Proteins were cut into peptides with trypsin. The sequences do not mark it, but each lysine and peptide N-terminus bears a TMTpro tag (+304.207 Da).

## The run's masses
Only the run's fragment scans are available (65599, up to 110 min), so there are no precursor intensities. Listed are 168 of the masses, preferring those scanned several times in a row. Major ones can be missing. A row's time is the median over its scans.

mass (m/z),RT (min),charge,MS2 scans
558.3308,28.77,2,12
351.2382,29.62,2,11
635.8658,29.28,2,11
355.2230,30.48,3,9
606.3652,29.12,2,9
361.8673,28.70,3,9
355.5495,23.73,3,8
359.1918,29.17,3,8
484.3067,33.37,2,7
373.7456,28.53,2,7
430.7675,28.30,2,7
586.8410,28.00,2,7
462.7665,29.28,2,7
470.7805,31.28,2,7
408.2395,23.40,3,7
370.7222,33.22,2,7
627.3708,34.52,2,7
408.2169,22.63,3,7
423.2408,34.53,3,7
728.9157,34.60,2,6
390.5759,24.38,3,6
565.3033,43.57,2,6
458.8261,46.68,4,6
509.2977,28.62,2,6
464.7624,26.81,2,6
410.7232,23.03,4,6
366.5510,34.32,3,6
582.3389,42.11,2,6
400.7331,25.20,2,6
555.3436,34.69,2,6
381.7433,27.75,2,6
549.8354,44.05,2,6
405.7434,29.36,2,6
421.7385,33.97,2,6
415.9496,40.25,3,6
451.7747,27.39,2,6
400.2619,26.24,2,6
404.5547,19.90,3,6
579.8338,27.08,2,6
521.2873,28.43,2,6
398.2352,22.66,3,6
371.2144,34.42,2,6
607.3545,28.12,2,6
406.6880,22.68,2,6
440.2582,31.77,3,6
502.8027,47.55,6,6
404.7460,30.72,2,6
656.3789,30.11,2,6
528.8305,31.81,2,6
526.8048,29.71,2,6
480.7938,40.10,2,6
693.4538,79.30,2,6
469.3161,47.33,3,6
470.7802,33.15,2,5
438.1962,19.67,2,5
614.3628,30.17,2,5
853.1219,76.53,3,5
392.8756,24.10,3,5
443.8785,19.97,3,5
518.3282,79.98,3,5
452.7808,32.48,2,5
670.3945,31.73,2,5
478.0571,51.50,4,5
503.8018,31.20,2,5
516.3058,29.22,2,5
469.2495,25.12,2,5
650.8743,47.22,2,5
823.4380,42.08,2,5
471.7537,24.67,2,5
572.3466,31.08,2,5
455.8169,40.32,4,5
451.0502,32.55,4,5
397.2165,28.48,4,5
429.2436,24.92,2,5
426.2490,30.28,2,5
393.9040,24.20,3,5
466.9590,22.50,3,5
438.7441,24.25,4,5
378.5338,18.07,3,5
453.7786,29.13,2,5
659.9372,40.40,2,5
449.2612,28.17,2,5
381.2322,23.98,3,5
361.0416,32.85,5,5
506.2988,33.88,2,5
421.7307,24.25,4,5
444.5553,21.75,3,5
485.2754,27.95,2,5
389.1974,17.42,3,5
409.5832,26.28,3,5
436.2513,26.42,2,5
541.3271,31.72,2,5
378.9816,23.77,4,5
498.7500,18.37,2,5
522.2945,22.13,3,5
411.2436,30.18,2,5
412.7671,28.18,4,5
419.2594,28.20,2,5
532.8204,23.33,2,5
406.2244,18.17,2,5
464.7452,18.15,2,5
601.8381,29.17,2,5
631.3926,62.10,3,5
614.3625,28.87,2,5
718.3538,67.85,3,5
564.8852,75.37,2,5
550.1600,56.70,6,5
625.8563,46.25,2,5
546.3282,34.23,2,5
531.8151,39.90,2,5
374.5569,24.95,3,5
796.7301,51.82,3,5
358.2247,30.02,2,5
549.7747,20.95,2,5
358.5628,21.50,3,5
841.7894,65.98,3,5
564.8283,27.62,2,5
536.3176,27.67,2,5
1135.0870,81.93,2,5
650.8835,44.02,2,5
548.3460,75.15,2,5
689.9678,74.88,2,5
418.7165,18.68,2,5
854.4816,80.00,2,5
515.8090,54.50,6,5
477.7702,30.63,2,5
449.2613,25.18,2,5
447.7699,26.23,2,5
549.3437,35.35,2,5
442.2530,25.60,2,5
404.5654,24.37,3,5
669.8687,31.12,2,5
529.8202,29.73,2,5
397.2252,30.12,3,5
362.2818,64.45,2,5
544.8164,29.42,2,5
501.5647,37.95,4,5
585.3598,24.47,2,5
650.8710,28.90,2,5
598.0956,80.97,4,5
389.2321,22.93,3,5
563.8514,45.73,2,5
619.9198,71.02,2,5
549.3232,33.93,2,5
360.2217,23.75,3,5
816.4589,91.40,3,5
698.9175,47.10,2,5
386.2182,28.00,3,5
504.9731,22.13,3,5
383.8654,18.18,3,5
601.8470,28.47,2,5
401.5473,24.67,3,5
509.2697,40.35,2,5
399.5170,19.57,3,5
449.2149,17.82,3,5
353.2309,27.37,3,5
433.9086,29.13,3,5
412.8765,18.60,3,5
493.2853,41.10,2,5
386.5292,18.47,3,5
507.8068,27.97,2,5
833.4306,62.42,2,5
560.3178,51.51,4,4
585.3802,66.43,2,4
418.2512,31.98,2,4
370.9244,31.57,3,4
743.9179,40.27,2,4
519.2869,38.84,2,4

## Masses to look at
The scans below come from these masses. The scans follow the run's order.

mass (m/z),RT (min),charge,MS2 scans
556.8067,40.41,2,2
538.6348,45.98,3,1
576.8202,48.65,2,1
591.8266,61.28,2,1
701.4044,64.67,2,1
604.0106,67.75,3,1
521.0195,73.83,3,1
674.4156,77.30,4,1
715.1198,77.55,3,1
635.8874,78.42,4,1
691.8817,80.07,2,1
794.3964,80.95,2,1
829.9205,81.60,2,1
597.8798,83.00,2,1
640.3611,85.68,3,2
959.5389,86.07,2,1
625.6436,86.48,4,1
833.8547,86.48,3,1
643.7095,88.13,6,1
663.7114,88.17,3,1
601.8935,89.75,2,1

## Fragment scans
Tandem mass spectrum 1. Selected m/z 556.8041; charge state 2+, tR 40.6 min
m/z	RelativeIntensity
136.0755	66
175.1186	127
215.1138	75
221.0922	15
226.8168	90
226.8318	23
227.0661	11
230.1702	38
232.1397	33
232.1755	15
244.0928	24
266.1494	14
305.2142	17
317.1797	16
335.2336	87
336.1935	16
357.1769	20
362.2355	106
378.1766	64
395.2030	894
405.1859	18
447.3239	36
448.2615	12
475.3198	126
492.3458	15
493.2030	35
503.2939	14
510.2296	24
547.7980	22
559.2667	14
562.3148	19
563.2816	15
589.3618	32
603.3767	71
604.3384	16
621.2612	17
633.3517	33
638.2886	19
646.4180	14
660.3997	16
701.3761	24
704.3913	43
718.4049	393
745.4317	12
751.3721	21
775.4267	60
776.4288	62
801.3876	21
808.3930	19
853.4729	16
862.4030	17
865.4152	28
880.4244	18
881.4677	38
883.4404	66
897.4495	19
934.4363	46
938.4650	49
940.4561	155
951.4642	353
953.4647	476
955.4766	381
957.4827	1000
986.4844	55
Fragment matches:
- 175.1186: y1 +R
- 232.1397: y2 +G
- 395.2030: y3 +Y
- 510.2296: y4 +D
- 638.2886: y5 +Q
- 751.3721: y6 +L
- 362.2355: b1 +G
- 475.3198: b2 +L
- 603.3767: b3 +Q
- 718.4049: b4 +D
- 881.4677: b5 +Y
- 215.1138: y2-NH3
- 378.1766: y3-NH3
- 493.2030: y4-NH3
- 621.2612: y5-NH3
- 701.3761: b4-NH3
- 447.3239: a2
- 853.4729: a5
- 547.7980: precursor-H2O^2
- 357.1769: internal LQD
- 136.0755: imm Y
- 305.2142: tag ion
ID: GLQDYGR - very strong

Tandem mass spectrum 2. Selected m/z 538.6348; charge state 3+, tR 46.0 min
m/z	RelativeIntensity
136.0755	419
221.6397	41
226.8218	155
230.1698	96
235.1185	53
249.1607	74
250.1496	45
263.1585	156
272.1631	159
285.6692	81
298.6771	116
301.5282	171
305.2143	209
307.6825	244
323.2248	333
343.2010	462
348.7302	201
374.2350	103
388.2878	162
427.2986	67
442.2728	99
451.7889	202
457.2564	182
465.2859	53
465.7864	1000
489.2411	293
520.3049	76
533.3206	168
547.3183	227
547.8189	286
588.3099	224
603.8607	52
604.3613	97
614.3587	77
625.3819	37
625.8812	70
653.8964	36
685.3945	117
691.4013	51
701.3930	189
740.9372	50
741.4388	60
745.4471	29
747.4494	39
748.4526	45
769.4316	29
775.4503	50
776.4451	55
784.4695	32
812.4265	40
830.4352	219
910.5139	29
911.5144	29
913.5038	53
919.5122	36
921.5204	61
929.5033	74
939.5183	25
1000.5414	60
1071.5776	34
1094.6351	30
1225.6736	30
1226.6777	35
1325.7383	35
Fragment matches:
- 489.2411: y5
- 588.3099: y6 +V
- 701.3930: y7 +L
- 830.4352: y8 +E
- 929.5033: y9 +V
- 1000.5414: y10 +A
- 1071.5776: y11 +A
- 442.2728: b1 +H
- 221.6397: b1^2
- 272.1631: b2^2 +T
- 614.3587: b3 +A
- 307.6825: b3^2
- 685.3945: b4 +A
- 343.2010: b4^2
- 784.4695: b5 +V
- 913.5038: b6 +E
- 457.2564: b6^2
- 812.4265: y8-H2O
- 263.1585: b2-H2O^2
- 298.6771: b3-H2O^2
- 305.2143: tag ion
ID: HTAAVELVGAGER - very strong

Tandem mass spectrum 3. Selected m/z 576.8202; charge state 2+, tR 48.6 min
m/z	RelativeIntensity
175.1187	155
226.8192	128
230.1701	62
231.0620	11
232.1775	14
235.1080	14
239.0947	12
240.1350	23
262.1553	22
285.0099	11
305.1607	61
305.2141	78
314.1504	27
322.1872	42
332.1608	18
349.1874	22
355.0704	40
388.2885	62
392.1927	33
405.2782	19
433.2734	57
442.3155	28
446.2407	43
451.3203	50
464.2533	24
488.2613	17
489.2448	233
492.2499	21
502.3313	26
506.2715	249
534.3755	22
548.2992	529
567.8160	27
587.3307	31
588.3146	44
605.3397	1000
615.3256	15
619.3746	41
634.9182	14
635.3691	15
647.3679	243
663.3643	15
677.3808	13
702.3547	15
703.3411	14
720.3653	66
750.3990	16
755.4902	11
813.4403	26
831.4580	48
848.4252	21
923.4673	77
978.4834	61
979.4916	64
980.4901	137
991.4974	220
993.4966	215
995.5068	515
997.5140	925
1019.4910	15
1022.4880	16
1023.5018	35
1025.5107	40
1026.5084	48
Fragment matches:
- 175.1187: y1 +R
- 322.1872: y2 +F
- 506.2715: y4 +PS
- 605.3397: y5 +V
- 720.3653: y6 +D
- 433.2734: b1 +Q
- 548.2992: b2 +D
- 647.3679: b3 +V
- 831.4580: b5 +PS
- 305.1607: y2-NH3
- 392.1927: y3-NH3
- 488.2613: y4-H2O
- 489.2448: y4-NH3
- 587.3307: y5-H2O
- 588.3146: y5-NH3
- 702.3547: y6-H2O
- 703.3411: y6-NH3
- 813.4403: b5-H2O
- 405.2782: a1
- 619.3746: a3
- 567.8160: precursor-H2O^2
- 235.1080: internal SF
- 314.1504: internal PSF-H2O
- 332.1608: internal PSF
- 305.2141: tag ion
ID: QDVPSFR - very strong

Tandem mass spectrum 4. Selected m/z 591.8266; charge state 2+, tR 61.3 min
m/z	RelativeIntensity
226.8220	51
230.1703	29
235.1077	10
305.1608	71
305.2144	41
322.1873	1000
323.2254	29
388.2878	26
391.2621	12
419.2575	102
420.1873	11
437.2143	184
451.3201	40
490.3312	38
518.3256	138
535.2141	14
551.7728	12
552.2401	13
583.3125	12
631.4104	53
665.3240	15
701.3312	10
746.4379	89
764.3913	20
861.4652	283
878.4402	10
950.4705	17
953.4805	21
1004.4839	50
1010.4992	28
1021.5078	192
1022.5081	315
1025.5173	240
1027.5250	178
Fragment matches:
- 322.1873: y2 +FR
- 437.2143: y3 +D
- 552.2401: y4 +D
- 665.3240: y5 +I
- 764.3913: y6 +V
- 419.2575: b1 +N
- 518.3256: b2 +V
- 631.4104: b3 +I
- 746.4379: b4 +D
- 861.4652: b5 +D
- 305.1608: y2-NH3
- 420.1873: y3-NH3
- 535.2141: y4-NH3
- 391.2621: a1
- 490.3312: a2
- 583.3125: precursor-NH3^2
- 305.2144: tag ion
ID: NVIDDFR - weak; or NVLDDFR - weak
Mass alone cannot separate the I and L versions.

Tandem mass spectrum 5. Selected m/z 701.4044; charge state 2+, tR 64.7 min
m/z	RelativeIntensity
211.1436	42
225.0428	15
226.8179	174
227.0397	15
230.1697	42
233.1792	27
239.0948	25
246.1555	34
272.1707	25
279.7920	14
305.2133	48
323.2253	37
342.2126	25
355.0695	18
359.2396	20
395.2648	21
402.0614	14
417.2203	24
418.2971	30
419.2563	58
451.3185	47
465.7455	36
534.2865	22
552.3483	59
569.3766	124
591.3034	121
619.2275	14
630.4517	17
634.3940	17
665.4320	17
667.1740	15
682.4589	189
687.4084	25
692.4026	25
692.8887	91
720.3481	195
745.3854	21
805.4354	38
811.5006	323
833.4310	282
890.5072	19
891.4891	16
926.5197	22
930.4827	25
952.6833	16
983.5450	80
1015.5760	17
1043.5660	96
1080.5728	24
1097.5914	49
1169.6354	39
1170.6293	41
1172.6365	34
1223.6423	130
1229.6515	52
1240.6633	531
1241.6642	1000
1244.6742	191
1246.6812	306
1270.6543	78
Fragment matches:
- 246.1555: y2 +AR
- 359.2396: y3 +I
- 569.3766: y5 +PL
- 682.4589: y6 +I
- 811.5006: y7 +E
- 926.5197: y8 +D
- 983.5450: y9 +G
- 419.2563: b1 +N
- 591.3034: b3 +GD
- 720.3481: b4 +E
- 833.4310: b5 +I
- 930.4827: b6 +P
- 1043.5660: b7 +L
- 342.2126: y3-NH3
- 552.3483: y5-NH3
- 665.4320: y6-NH3
- 805.4354: a5
- 1015.5760: a7
- 692.4026: precursor-H2O^2
- 692.8887: precursor-NH3^2
- 395.2648: internal PLIA
- 305.2133: tag ion
ID: NGDEIPLIAR - very strong

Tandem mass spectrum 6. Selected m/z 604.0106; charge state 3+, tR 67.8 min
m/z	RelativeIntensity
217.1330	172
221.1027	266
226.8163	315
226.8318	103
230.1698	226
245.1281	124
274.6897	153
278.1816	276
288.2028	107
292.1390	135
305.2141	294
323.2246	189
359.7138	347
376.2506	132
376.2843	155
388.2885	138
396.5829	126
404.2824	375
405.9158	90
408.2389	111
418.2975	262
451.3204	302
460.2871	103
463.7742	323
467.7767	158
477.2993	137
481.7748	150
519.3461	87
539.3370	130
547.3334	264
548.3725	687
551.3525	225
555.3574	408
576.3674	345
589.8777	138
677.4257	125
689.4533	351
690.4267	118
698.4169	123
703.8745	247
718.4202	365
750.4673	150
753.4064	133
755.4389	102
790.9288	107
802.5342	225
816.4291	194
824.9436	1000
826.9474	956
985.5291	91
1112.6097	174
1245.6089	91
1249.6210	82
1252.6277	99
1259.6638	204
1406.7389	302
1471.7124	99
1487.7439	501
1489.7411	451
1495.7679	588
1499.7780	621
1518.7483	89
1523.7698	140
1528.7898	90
Fragment matches:
- 463.7742: y5^2
- 1112.6097: y7 +GE
- 1259.6638: y8 +F
- 1406.7389: y9 +F
- 703.8745: y9^2
- 404.2824: b1 +V
- 551.3525: b2 +F
- 698.4169: b3 +F
- 755.4389: b4 +G
- 985.5291: b6 +ET
- 677.4257: y3-NH3
- 376.2843: a1
- 305.2141: tag ion
ID: VFFGETMSKR - strong

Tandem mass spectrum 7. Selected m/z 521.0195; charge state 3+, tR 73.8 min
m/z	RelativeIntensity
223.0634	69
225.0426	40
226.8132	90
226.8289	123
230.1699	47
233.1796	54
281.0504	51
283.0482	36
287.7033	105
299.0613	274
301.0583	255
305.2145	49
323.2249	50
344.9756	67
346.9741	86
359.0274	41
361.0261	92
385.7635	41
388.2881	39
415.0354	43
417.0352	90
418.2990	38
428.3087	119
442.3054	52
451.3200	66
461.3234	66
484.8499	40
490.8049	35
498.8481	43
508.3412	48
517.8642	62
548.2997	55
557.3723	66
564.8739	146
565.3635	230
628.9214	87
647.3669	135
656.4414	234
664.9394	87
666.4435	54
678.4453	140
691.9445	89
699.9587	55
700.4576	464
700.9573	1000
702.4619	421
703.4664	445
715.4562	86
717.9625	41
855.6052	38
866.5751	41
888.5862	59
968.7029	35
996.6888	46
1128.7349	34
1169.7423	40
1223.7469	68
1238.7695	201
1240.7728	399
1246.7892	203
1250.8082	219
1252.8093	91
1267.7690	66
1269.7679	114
Fragment matches:
- 451.3200: y1 +K
- 508.3412: y2 +G
- 565.3635: y3 +G
- 678.4453: y4 +L
- 888.5862: y6 +PI
- 418.2990: b1 +L
- 287.7033: b2^2 +R
- 385.7635: b4^2 +VP
- 442.3054: b5^2 +I
- 996.6888: b6 +L
- 498.8481: b6^2
- 557.3723: b2-NH3
- 656.4414: b3-NH3
- 866.5751: b5-NH3
- 305.2145: tag ion
ID: LRVPILGGK - very strong

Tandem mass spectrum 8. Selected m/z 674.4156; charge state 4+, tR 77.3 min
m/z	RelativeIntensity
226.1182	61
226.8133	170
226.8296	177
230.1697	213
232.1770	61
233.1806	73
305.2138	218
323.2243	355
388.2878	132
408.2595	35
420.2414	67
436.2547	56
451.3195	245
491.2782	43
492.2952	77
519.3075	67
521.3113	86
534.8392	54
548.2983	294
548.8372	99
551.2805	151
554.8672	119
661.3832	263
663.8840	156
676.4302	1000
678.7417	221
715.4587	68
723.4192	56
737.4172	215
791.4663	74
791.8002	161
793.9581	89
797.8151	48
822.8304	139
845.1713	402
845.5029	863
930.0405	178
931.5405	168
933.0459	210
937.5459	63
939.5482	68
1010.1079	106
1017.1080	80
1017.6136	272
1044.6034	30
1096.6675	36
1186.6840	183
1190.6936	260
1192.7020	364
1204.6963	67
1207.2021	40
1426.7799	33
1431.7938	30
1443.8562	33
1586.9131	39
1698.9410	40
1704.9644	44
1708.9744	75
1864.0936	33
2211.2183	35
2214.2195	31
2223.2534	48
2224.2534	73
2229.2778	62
Fragment matches:
- 451.3195: y1 +K
- 676.4302: y3 +PQ
- 554.8672: y4^2 +K
- 715.4587: y10^3
- 436.2547: b1 +M
- 551.2805: b2 +D
- 492.2952: b3^2 +K
- 1096.6675: b4 +I
- 548.8372: b4^2
- 663.8840: b6^2 +TE
- 737.4172: b7^2 +F
- 1586.9131: b8 +I
- 793.9581: b8^2
- 1010.1079: b9^2 +K
- 408.2595: a1
- 305.2138: tag ion
ID: MDKITEFIKPQK - very strong

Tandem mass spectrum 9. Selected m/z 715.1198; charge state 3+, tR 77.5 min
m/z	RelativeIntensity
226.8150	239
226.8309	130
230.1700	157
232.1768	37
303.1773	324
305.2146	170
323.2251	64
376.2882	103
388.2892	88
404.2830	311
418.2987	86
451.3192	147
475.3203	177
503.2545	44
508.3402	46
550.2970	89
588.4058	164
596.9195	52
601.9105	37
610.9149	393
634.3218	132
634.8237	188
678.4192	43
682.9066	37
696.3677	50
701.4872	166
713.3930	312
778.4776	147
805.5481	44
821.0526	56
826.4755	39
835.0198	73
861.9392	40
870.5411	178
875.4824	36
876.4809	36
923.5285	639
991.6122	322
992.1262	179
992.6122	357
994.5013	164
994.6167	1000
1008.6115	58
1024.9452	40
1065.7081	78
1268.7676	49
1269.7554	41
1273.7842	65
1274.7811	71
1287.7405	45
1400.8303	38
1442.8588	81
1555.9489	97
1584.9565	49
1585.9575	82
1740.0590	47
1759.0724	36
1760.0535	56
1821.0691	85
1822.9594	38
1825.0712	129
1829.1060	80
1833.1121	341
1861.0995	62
Fragment matches:
- 303.1773: y2 +QR
- 503.2545: y4 +AE
- 713.3930: y6 +PL
- 826.4755: y7 +L
- 923.5285: y8 +P
- 678.4192: y9^2 +K
- 1442.8588: y10 +S
- 1555.9489: y11 +L
- 778.4776: y11^2
- 835.0198: y12^2 +I
- 1740.0590: y13 +A
- 870.5411: y13^2
- 404.2830: b1 +V
- 475.3203: b2 +A
- 588.4058: b3 +I
- 701.4872: b4 +L
- 610.9149: b6^2 +SK
- 821.0526: b10^2
- 696.3677: y6-NH3
- 601.9105: b6-H2O^2
- 376.2882: a1
- 305.2146: tag ion
ID: VAILSKPLPLAEQR - very strong

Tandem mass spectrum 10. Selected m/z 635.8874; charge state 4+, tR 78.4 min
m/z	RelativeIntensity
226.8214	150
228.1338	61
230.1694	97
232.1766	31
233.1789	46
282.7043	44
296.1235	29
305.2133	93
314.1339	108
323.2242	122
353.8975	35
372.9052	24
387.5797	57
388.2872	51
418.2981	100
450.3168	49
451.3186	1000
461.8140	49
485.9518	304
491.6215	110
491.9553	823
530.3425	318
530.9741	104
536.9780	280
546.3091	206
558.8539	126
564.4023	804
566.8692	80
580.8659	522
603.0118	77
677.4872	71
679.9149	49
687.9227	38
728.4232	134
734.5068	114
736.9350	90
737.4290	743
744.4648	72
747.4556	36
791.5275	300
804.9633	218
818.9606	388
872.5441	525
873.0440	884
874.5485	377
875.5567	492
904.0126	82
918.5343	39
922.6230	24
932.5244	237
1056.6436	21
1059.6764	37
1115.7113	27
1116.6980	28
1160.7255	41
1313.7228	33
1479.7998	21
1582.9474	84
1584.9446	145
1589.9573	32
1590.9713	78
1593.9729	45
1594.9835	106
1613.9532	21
Fragment matches: nothing assigned
ID: unassigned

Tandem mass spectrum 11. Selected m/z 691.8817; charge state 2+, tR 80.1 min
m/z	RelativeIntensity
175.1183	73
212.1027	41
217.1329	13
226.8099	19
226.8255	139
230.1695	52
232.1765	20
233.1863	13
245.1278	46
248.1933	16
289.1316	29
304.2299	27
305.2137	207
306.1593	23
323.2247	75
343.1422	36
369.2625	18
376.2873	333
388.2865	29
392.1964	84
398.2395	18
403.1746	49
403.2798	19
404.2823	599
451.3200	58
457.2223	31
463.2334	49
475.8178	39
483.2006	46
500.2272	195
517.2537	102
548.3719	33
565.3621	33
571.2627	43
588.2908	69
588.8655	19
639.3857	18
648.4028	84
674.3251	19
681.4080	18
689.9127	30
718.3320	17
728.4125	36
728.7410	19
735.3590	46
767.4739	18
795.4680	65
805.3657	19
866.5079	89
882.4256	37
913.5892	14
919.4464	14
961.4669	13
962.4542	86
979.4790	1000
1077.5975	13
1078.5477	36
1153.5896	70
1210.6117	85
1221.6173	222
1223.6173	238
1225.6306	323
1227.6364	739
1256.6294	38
Fragment matches:
- 175.1183: y1 +R
- 306.1593: y2 +M
- 517.2537: y4 +PN
- 588.2908: y5 +A
- 735.3590: y6 +F
- 882.4256: y7 +F
- 979.4790: y8 +P
- 404.2823: b1 +V
- 648.4028: b3 +PF
- 795.4680: b4 +F
- 866.5079: b5 +A
- 1077.5975: b7 +PN
- 289.1316: y2-NH3
- 403.1746: y3-NH3
- 500.2272: y4-NH3
- 571.2627: y5-NH3
- 718.3320: y6-NH3
- 962.4542: y8-NH3
- 376.2873: a1
- 767.4739: a4
- 212.1027: internal PN
- 217.1329: internal PF-CO
- 245.1278: internal PF
- 343.1422: internal PNM
- 392.1964: internal PFF
- 463.2334: internal PFFA
- 674.3251: internal PFFAPN
- 305.2137: tag ion
ID: VPFFAPNMR - very strong

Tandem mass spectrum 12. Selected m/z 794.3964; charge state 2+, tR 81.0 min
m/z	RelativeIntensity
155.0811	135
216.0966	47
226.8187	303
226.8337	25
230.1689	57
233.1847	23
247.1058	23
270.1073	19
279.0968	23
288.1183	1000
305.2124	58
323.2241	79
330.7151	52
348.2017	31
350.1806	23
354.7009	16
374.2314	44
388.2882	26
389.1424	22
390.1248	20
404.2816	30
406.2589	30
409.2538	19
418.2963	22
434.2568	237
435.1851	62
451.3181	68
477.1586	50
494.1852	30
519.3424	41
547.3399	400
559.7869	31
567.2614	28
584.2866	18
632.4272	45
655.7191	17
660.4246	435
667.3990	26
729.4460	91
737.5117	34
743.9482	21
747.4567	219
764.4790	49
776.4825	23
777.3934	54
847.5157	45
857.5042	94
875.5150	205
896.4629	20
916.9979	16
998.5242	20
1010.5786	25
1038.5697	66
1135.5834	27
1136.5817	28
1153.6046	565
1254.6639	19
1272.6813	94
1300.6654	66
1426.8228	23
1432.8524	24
Fragment matches:
- 288.1183: y3 +PGD
- 435.1851: y4 +F
- 434.2568: b1 +E
- 547.3399: b2 +L
- 660.4246: b3 +L
- 747.4567: b4 +S
- 875.5150: b5 +Q
- 1038.5697: b6 +Y
- 1153.6046: b7 +D
- 1300.6654: b8 +F
- 270.1073: y3-H2O
- 729.4460: b4-H2O
- 857.5042: b5-H2O
- 1135.5834: b7-H2O
- 1136.5817: b7-NH3
- 406.2589: a1
- 519.3424: a2
- 632.4272: a3
- 847.5157: a5
- 1010.5786: a6
- 1272.6813: a8
- 155.0811: internal PG
- 216.0966: internal SQ
- 279.0968: internal YD
- 494.1852: internal SQYD
- 305.2124: tag ion
ID: ELLSQYDFPGD - very strong

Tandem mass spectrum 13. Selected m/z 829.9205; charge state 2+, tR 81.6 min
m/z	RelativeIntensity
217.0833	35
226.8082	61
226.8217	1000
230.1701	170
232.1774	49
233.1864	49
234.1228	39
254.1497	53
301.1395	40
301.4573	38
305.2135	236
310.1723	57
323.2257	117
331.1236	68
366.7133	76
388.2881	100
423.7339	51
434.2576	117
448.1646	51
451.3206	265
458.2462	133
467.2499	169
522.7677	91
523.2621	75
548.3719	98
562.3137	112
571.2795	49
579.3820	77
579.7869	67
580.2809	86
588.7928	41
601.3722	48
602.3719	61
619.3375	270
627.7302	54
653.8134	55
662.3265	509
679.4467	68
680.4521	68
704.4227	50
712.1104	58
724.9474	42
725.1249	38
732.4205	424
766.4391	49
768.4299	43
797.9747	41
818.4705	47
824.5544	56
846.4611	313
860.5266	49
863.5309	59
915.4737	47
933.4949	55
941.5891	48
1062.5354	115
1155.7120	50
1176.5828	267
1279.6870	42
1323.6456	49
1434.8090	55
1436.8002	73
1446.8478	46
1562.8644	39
Fragment matches:
- 434.2576: b1 +E
- 562.3137: b2 +Q
- 619.3375: b3 +G
- 732.4205: b4 +L
- 846.4611: b5 +N
- 933.4949: b6 +S
- 1062.5354: b7 +E
- 1176.5828: b8 +N
- 1323.6456: b9 +F
- 580.2809: y5-NH3
- 915.4737: b6-H2O
- 704.4227: a4
- 818.4705: a5
- 331.1236: internal NSE
- 305.2135: tag ion
ID: EQGLNSENFVAF - very strong

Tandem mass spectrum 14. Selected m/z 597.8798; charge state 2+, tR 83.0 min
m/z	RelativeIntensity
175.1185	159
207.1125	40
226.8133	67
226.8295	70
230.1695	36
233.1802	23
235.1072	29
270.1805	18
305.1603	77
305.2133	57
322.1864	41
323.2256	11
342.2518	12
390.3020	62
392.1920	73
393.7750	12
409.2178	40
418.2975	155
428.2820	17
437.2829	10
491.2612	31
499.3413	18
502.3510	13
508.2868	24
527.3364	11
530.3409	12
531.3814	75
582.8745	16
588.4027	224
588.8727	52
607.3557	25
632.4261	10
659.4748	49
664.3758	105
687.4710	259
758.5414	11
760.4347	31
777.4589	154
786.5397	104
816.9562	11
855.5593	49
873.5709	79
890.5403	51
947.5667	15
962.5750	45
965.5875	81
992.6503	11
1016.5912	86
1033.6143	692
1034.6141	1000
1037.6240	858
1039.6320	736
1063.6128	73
Fragment matches:
- 175.1185: y1 +R
- 322.1864: y2 +F
- 409.2178: y3 +S
- 508.2868: y4 +V
- 607.3557: y5 +V
- 664.3758: y6 +G
- 777.4589: y7 +L
- 418.2975: b1 +L
- 531.3814: b2 +L
- 588.4027: b3 +G
- 687.4710: b4 +V
- 786.5397: b5 +V
- 873.5709: b6 +S
- 305.1603: y2-NH3
- 392.1920: y3-NH3
- 491.2612: y4-NH3
- 760.4347: y7-NH3
- 855.5593: b6-H2O
- 390.3020: a1
- 659.4748: a4
- 758.5414: a5
- 588.8727: precursor-H2O^2
- 270.1805: internal LGV
- 305.2133: tag ion
ID: LLGVVSFR - very strong

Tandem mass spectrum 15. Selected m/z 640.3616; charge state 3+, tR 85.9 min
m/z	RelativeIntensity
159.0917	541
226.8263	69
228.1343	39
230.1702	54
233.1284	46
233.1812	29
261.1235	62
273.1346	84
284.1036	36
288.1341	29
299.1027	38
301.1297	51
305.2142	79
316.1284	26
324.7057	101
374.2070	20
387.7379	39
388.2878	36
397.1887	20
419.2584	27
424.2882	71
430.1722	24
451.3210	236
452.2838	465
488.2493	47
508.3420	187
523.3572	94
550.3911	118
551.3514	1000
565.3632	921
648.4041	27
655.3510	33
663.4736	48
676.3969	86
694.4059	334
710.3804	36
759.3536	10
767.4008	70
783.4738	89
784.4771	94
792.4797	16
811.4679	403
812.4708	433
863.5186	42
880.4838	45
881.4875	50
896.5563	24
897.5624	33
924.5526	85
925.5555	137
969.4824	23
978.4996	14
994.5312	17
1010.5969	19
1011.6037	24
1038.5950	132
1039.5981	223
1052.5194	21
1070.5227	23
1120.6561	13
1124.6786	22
Fragment matches:
- 451.3210: y1 +K
- 508.3420: y2 +G
- 565.3632: y3 +G
- 694.4059: y4 +E
- 880.4838: y5 +W
- 994.5312: y6 +N
- 452.2838: b1 +F
- 551.3514: b2 +V
- 648.4041: b3 +P
- 811.4679: b4 +Y
- 924.5526: b5 +L
- 1038.5950: b6 +N
- 676.3969: y4-H2O
- 424.2882: a1
- 523.3572: a2
- 783.4738: a4
- 896.5563: a5
- 1010.5969: a6
- 228.1343: internal LN
- 233.1284: internal PY-CO
- 261.1235: internal PY
- 273.1346: internal NW-CO
- 288.1341: internal WE-CO
- 301.1297: internal NW
- 316.1284: internal WE
- 374.2070: internal PYL
- 430.1722: internal NWE
- 488.2493: internal PYLN
- 159.0917: imm W
- 305.2142: tag ion
- 784.4771: a4 iso1
- 812.4708: b4 iso1
- 881.4875: y5 iso1
- 897.5624: a5 iso1
- 925.5555: b5 iso1
- 1011.6037: a6 iso1
- 1039.5981: b6 iso1
ID: FVPYLNWEGGK with an M+1 precursor - very strong

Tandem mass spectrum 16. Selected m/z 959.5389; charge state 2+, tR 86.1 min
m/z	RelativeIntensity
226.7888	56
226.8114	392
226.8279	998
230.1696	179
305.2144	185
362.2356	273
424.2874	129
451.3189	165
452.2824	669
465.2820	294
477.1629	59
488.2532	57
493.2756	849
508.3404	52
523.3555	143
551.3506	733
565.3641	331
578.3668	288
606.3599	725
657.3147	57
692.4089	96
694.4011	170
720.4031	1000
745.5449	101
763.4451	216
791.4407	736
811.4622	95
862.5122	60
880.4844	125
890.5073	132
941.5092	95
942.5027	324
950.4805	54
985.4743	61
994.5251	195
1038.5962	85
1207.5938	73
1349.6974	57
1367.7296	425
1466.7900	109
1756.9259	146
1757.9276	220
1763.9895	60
Fragment matches:
- 451.3189: y1 +K
- 508.3404: y2 +G
- 565.3641: y3 +G
- 694.4011: y4 +E
- 880.4844: y5 +W
- 994.5251: y6 +N
- 1367.7296: y9 +PYL
- 1466.7900: y10 +V
- 452.2824: b1 +F
- 551.3506: b2 +V
- 811.4622: b4 +PY
- 1038.5962: b6 +LN
- 424.2874: a1
- 523.3555: a2
- 488.2532: internal PYLN
- 305.2144: tag ion
ID: FVPYLNWEGGK - very strong

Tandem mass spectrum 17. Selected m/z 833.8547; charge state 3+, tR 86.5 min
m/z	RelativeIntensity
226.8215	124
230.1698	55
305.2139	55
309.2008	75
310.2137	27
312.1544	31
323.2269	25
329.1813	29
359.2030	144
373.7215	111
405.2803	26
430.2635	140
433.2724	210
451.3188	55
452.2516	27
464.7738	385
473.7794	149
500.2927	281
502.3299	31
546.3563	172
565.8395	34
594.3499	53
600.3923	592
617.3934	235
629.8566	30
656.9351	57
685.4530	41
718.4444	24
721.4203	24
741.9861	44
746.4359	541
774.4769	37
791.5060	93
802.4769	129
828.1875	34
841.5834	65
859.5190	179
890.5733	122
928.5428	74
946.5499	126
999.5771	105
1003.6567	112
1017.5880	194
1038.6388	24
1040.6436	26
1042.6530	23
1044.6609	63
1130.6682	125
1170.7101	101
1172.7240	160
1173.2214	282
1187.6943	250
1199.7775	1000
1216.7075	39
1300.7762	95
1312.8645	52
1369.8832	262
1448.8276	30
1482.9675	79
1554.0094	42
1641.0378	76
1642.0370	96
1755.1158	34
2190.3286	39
Fragment matches:
- 359.2030: y3 +PSR
- 791.5060: y4 +K
- 890.5733: y5 +V
- 1003.6567: y6 +I
- 502.3299: y6^2
- 1199.7775: y8 +PV
- 600.3923: y8^2
- 1312.8645: y9 +L
- 656.9351: y9^2
- 1369.8832: y10 +G
- 1482.9675: y11 +L
- 741.9861: y11^2
- 1554.0094: y12 +A
- 1641.0378: y13 +S
- 433.2724: b1 +Q
- 546.3563: b2 +L
- 617.3934: b3 +A
- 746.4359: b4 +E
- 859.5190: b5 +I
- 946.5499: b6 +S
- 1017.5880: b7 +A
- 1130.6682: b8 +L
- 1187.6943: b9 +G
- 1300.7762: b10 +L
- 774.4769: y4-NH3
- 928.5428: b6-H2O
- 999.5771: b7-H2O
- 405.2803: a1
- 718.4444: a4
- 310.2137: internal LPV
- 329.1813: internal SALG
- 841.5834: internal PVIVK
- 305.2139: tag ion
- 1642.0370: y13 iso1
ID: QLAEISALGLPVIVKPSR - very strong

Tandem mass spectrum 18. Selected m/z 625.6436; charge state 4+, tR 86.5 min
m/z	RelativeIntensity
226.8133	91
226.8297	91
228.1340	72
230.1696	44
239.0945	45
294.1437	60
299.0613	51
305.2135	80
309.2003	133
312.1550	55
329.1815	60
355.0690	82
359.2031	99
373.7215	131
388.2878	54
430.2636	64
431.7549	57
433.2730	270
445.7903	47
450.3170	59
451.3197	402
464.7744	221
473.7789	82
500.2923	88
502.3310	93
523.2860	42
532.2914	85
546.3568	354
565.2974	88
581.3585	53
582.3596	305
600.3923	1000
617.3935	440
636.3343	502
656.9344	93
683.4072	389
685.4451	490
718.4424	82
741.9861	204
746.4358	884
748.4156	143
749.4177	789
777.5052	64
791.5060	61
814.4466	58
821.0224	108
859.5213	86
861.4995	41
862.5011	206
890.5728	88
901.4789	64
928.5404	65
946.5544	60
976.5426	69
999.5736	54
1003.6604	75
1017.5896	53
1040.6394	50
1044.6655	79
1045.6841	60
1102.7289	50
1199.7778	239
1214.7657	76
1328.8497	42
Same neutral mass as scan 17, in a different charge state and at about the same time. Shared peaks include that scan's y4, y5, y6, y6^2, y8, y8^2, y9^2 and y11^2.
Fragment matches:
- 359.2031: y3 +PSR
- 791.5060: y4 +K
- 890.5728: y5 +V
- 445.7903: y5^2
- 1003.6604: y6 +I
- 502.3310: y6^2
- 1102.7289: y7 +V
- 1199.7778: y8 +P
- 600.3923: y8^2
- 656.9344: y9^2 +L
- 685.4451: y10^2 +G
- 741.9861: y11^2 +L
- 777.5052: y12^2 +A
- 821.0224: y13^2 +S
- 433.2730: b1 +Q
- 546.3568: b2 +L
- 617.3935: b3 +A
- 746.4358: b4 +E
- 859.5213: b5 +I
- 946.5544: b6 +S
- 1017.5896: b7 +A
- 928.5404: b6-H2O
- 999.5736: b7-H2O
- 718.4424: a4
- 329.1815: internal SALG
- 305.2135: tag ion
ID: QLAEISALGLPVIVKPSR - very strong

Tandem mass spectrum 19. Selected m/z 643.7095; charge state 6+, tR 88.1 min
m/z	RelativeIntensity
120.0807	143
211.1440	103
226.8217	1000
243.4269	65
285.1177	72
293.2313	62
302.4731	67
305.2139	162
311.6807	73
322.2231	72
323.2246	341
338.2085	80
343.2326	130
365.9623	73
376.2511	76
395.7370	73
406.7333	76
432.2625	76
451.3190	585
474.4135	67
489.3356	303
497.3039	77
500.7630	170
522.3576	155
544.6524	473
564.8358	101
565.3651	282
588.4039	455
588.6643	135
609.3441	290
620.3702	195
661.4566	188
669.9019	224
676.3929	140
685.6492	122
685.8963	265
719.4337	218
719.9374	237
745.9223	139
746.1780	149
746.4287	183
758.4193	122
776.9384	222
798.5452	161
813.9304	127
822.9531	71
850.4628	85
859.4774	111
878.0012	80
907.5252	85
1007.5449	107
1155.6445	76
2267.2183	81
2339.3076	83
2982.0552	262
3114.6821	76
Fragment matches: nothing assigned
ID: unidentified

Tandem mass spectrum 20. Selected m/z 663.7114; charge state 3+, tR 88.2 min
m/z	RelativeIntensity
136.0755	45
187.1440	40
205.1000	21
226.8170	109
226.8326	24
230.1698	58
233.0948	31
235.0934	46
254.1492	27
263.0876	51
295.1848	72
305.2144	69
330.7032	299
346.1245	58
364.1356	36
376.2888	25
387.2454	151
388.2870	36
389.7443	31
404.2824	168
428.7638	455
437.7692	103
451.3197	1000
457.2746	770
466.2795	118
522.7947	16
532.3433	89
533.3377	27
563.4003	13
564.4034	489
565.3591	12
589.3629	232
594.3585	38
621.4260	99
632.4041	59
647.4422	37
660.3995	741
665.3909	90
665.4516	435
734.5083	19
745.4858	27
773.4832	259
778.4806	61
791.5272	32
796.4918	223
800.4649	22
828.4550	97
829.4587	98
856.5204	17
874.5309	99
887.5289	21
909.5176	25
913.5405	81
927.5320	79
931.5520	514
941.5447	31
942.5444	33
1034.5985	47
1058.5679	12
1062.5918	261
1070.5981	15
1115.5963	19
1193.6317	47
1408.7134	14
Fragment matches:
- 451.3197: y1 +K
- 564.4034: y2 +L
- 665.4516: y3 +T
- 796.4918: y4 +M
- 927.5320: y5 +M
- 1058.5679: y6 +M
- 1115.5963: y7 +G
- 404.2824: b1 +V
- 532.3433: b2 +Q
- 589.3629: b3 +G
- 660.3995: b4 +A
- 773.4832: b5 +L
- 874.5309: b6 +T
- 931.5520: b7 +G
- 1062.5918: b8 +M
- 1193.6317: b9 +M
- 647.4422: y3-H2O
- 778.4806: y4-H2O
- 389.7443: y4-H2O^2
- 909.5176: y5-H2O
- 856.5204: b6-H2O
- 913.5405: b7-H2O
- 376.2888: a1
- 632.4041: a4
- 745.4858: a5
- 1034.5985: a8
- 205.1000: internal MT-CO
- 233.0948: internal MT
- 235.0934: internal MM-CO
- 263.0876: internal MM
- 346.1245: internal MMT-H2O
- 364.1356: internal MMT
- 305.2144: tag ion
ID: VQGALTGMMMTLK - very strong
Probably mixed in: AFAAYLQQGLGLK, charge 3, m/z 663.40; its peaks: b3 594.3585, y3 621.4260, b4 665.3909, y4 734.5083, y5 791.5272, b5 828.4550, b6 941.5447

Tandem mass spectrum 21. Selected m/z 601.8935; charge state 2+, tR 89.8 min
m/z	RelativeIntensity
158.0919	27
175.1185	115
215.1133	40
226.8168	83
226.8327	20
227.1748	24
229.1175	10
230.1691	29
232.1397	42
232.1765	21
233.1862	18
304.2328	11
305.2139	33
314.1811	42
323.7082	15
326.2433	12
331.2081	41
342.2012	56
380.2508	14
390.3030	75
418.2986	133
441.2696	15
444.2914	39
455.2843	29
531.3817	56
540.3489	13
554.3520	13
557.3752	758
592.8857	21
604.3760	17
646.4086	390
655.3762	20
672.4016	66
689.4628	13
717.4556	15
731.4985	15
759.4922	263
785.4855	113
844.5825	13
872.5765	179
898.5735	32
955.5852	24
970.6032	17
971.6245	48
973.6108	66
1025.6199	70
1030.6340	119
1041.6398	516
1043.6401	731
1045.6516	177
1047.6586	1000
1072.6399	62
Fragment matches:
- 175.1185: y1 +R
- 232.1397: y2 +G
- 331.2081: y3 +V
- 444.2914: y4 +L
- 557.3752: y5 +L
- 672.4016: y6 +D
- 785.4855: y7 +I
- 418.2986: b1 +I
- 531.3817: b2 +I
- 646.4086: b3 +D
- 759.4922: b4 +L
- 872.5765: b5 +L
- 158.0919: y1-NH3
- 215.1133: y2-NH3
- 314.1811: y3-NH3
- 540.3489: y5-NH3
- 655.3762: y6-NH3
- 390.3030: a1
- 731.4985: a4
- 844.5825: a5
- 592.8857: precursor-H2O^2
- 227.1748: internal LL
- 229.1175: internal ID
- 326.2433: internal LLV
- 342.2012: internal IDL
- 441.2696: internal DLLV
- 455.2843: internal IDLL
- 305.2139: tag ion
ID: IIDLLVGR - very strong

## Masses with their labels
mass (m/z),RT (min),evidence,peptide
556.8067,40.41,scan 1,GLQDYGR
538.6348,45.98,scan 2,HTAAVELVGAGER
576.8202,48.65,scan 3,QDVPSFR
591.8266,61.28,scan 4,NVIDDFR (I or L uncertain)
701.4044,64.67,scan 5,NGDEIPLIAR
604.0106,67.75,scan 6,VFFGETMSKR
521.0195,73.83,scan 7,LRVPILGGK
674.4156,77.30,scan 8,MDKITEFIKPQK
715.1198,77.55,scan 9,VAILSKPLPLAEQR
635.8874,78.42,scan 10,no label
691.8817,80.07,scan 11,VPFFAPNMR
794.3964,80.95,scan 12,ELLSQYDFPGD
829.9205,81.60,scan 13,EQGLNSENFVAF
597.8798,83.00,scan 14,LLGVVSFR
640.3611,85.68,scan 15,FVPYLNWEGGK with an M+1 precursor
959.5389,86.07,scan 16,FVPYLNWEGGK
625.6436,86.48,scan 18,QLAEISALGLPVIVKPSR
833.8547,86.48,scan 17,QLAEISALGLPVIVKPSR
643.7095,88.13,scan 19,no label
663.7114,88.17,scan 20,VQGALTGMMMTLK
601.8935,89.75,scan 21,IIDLLVGR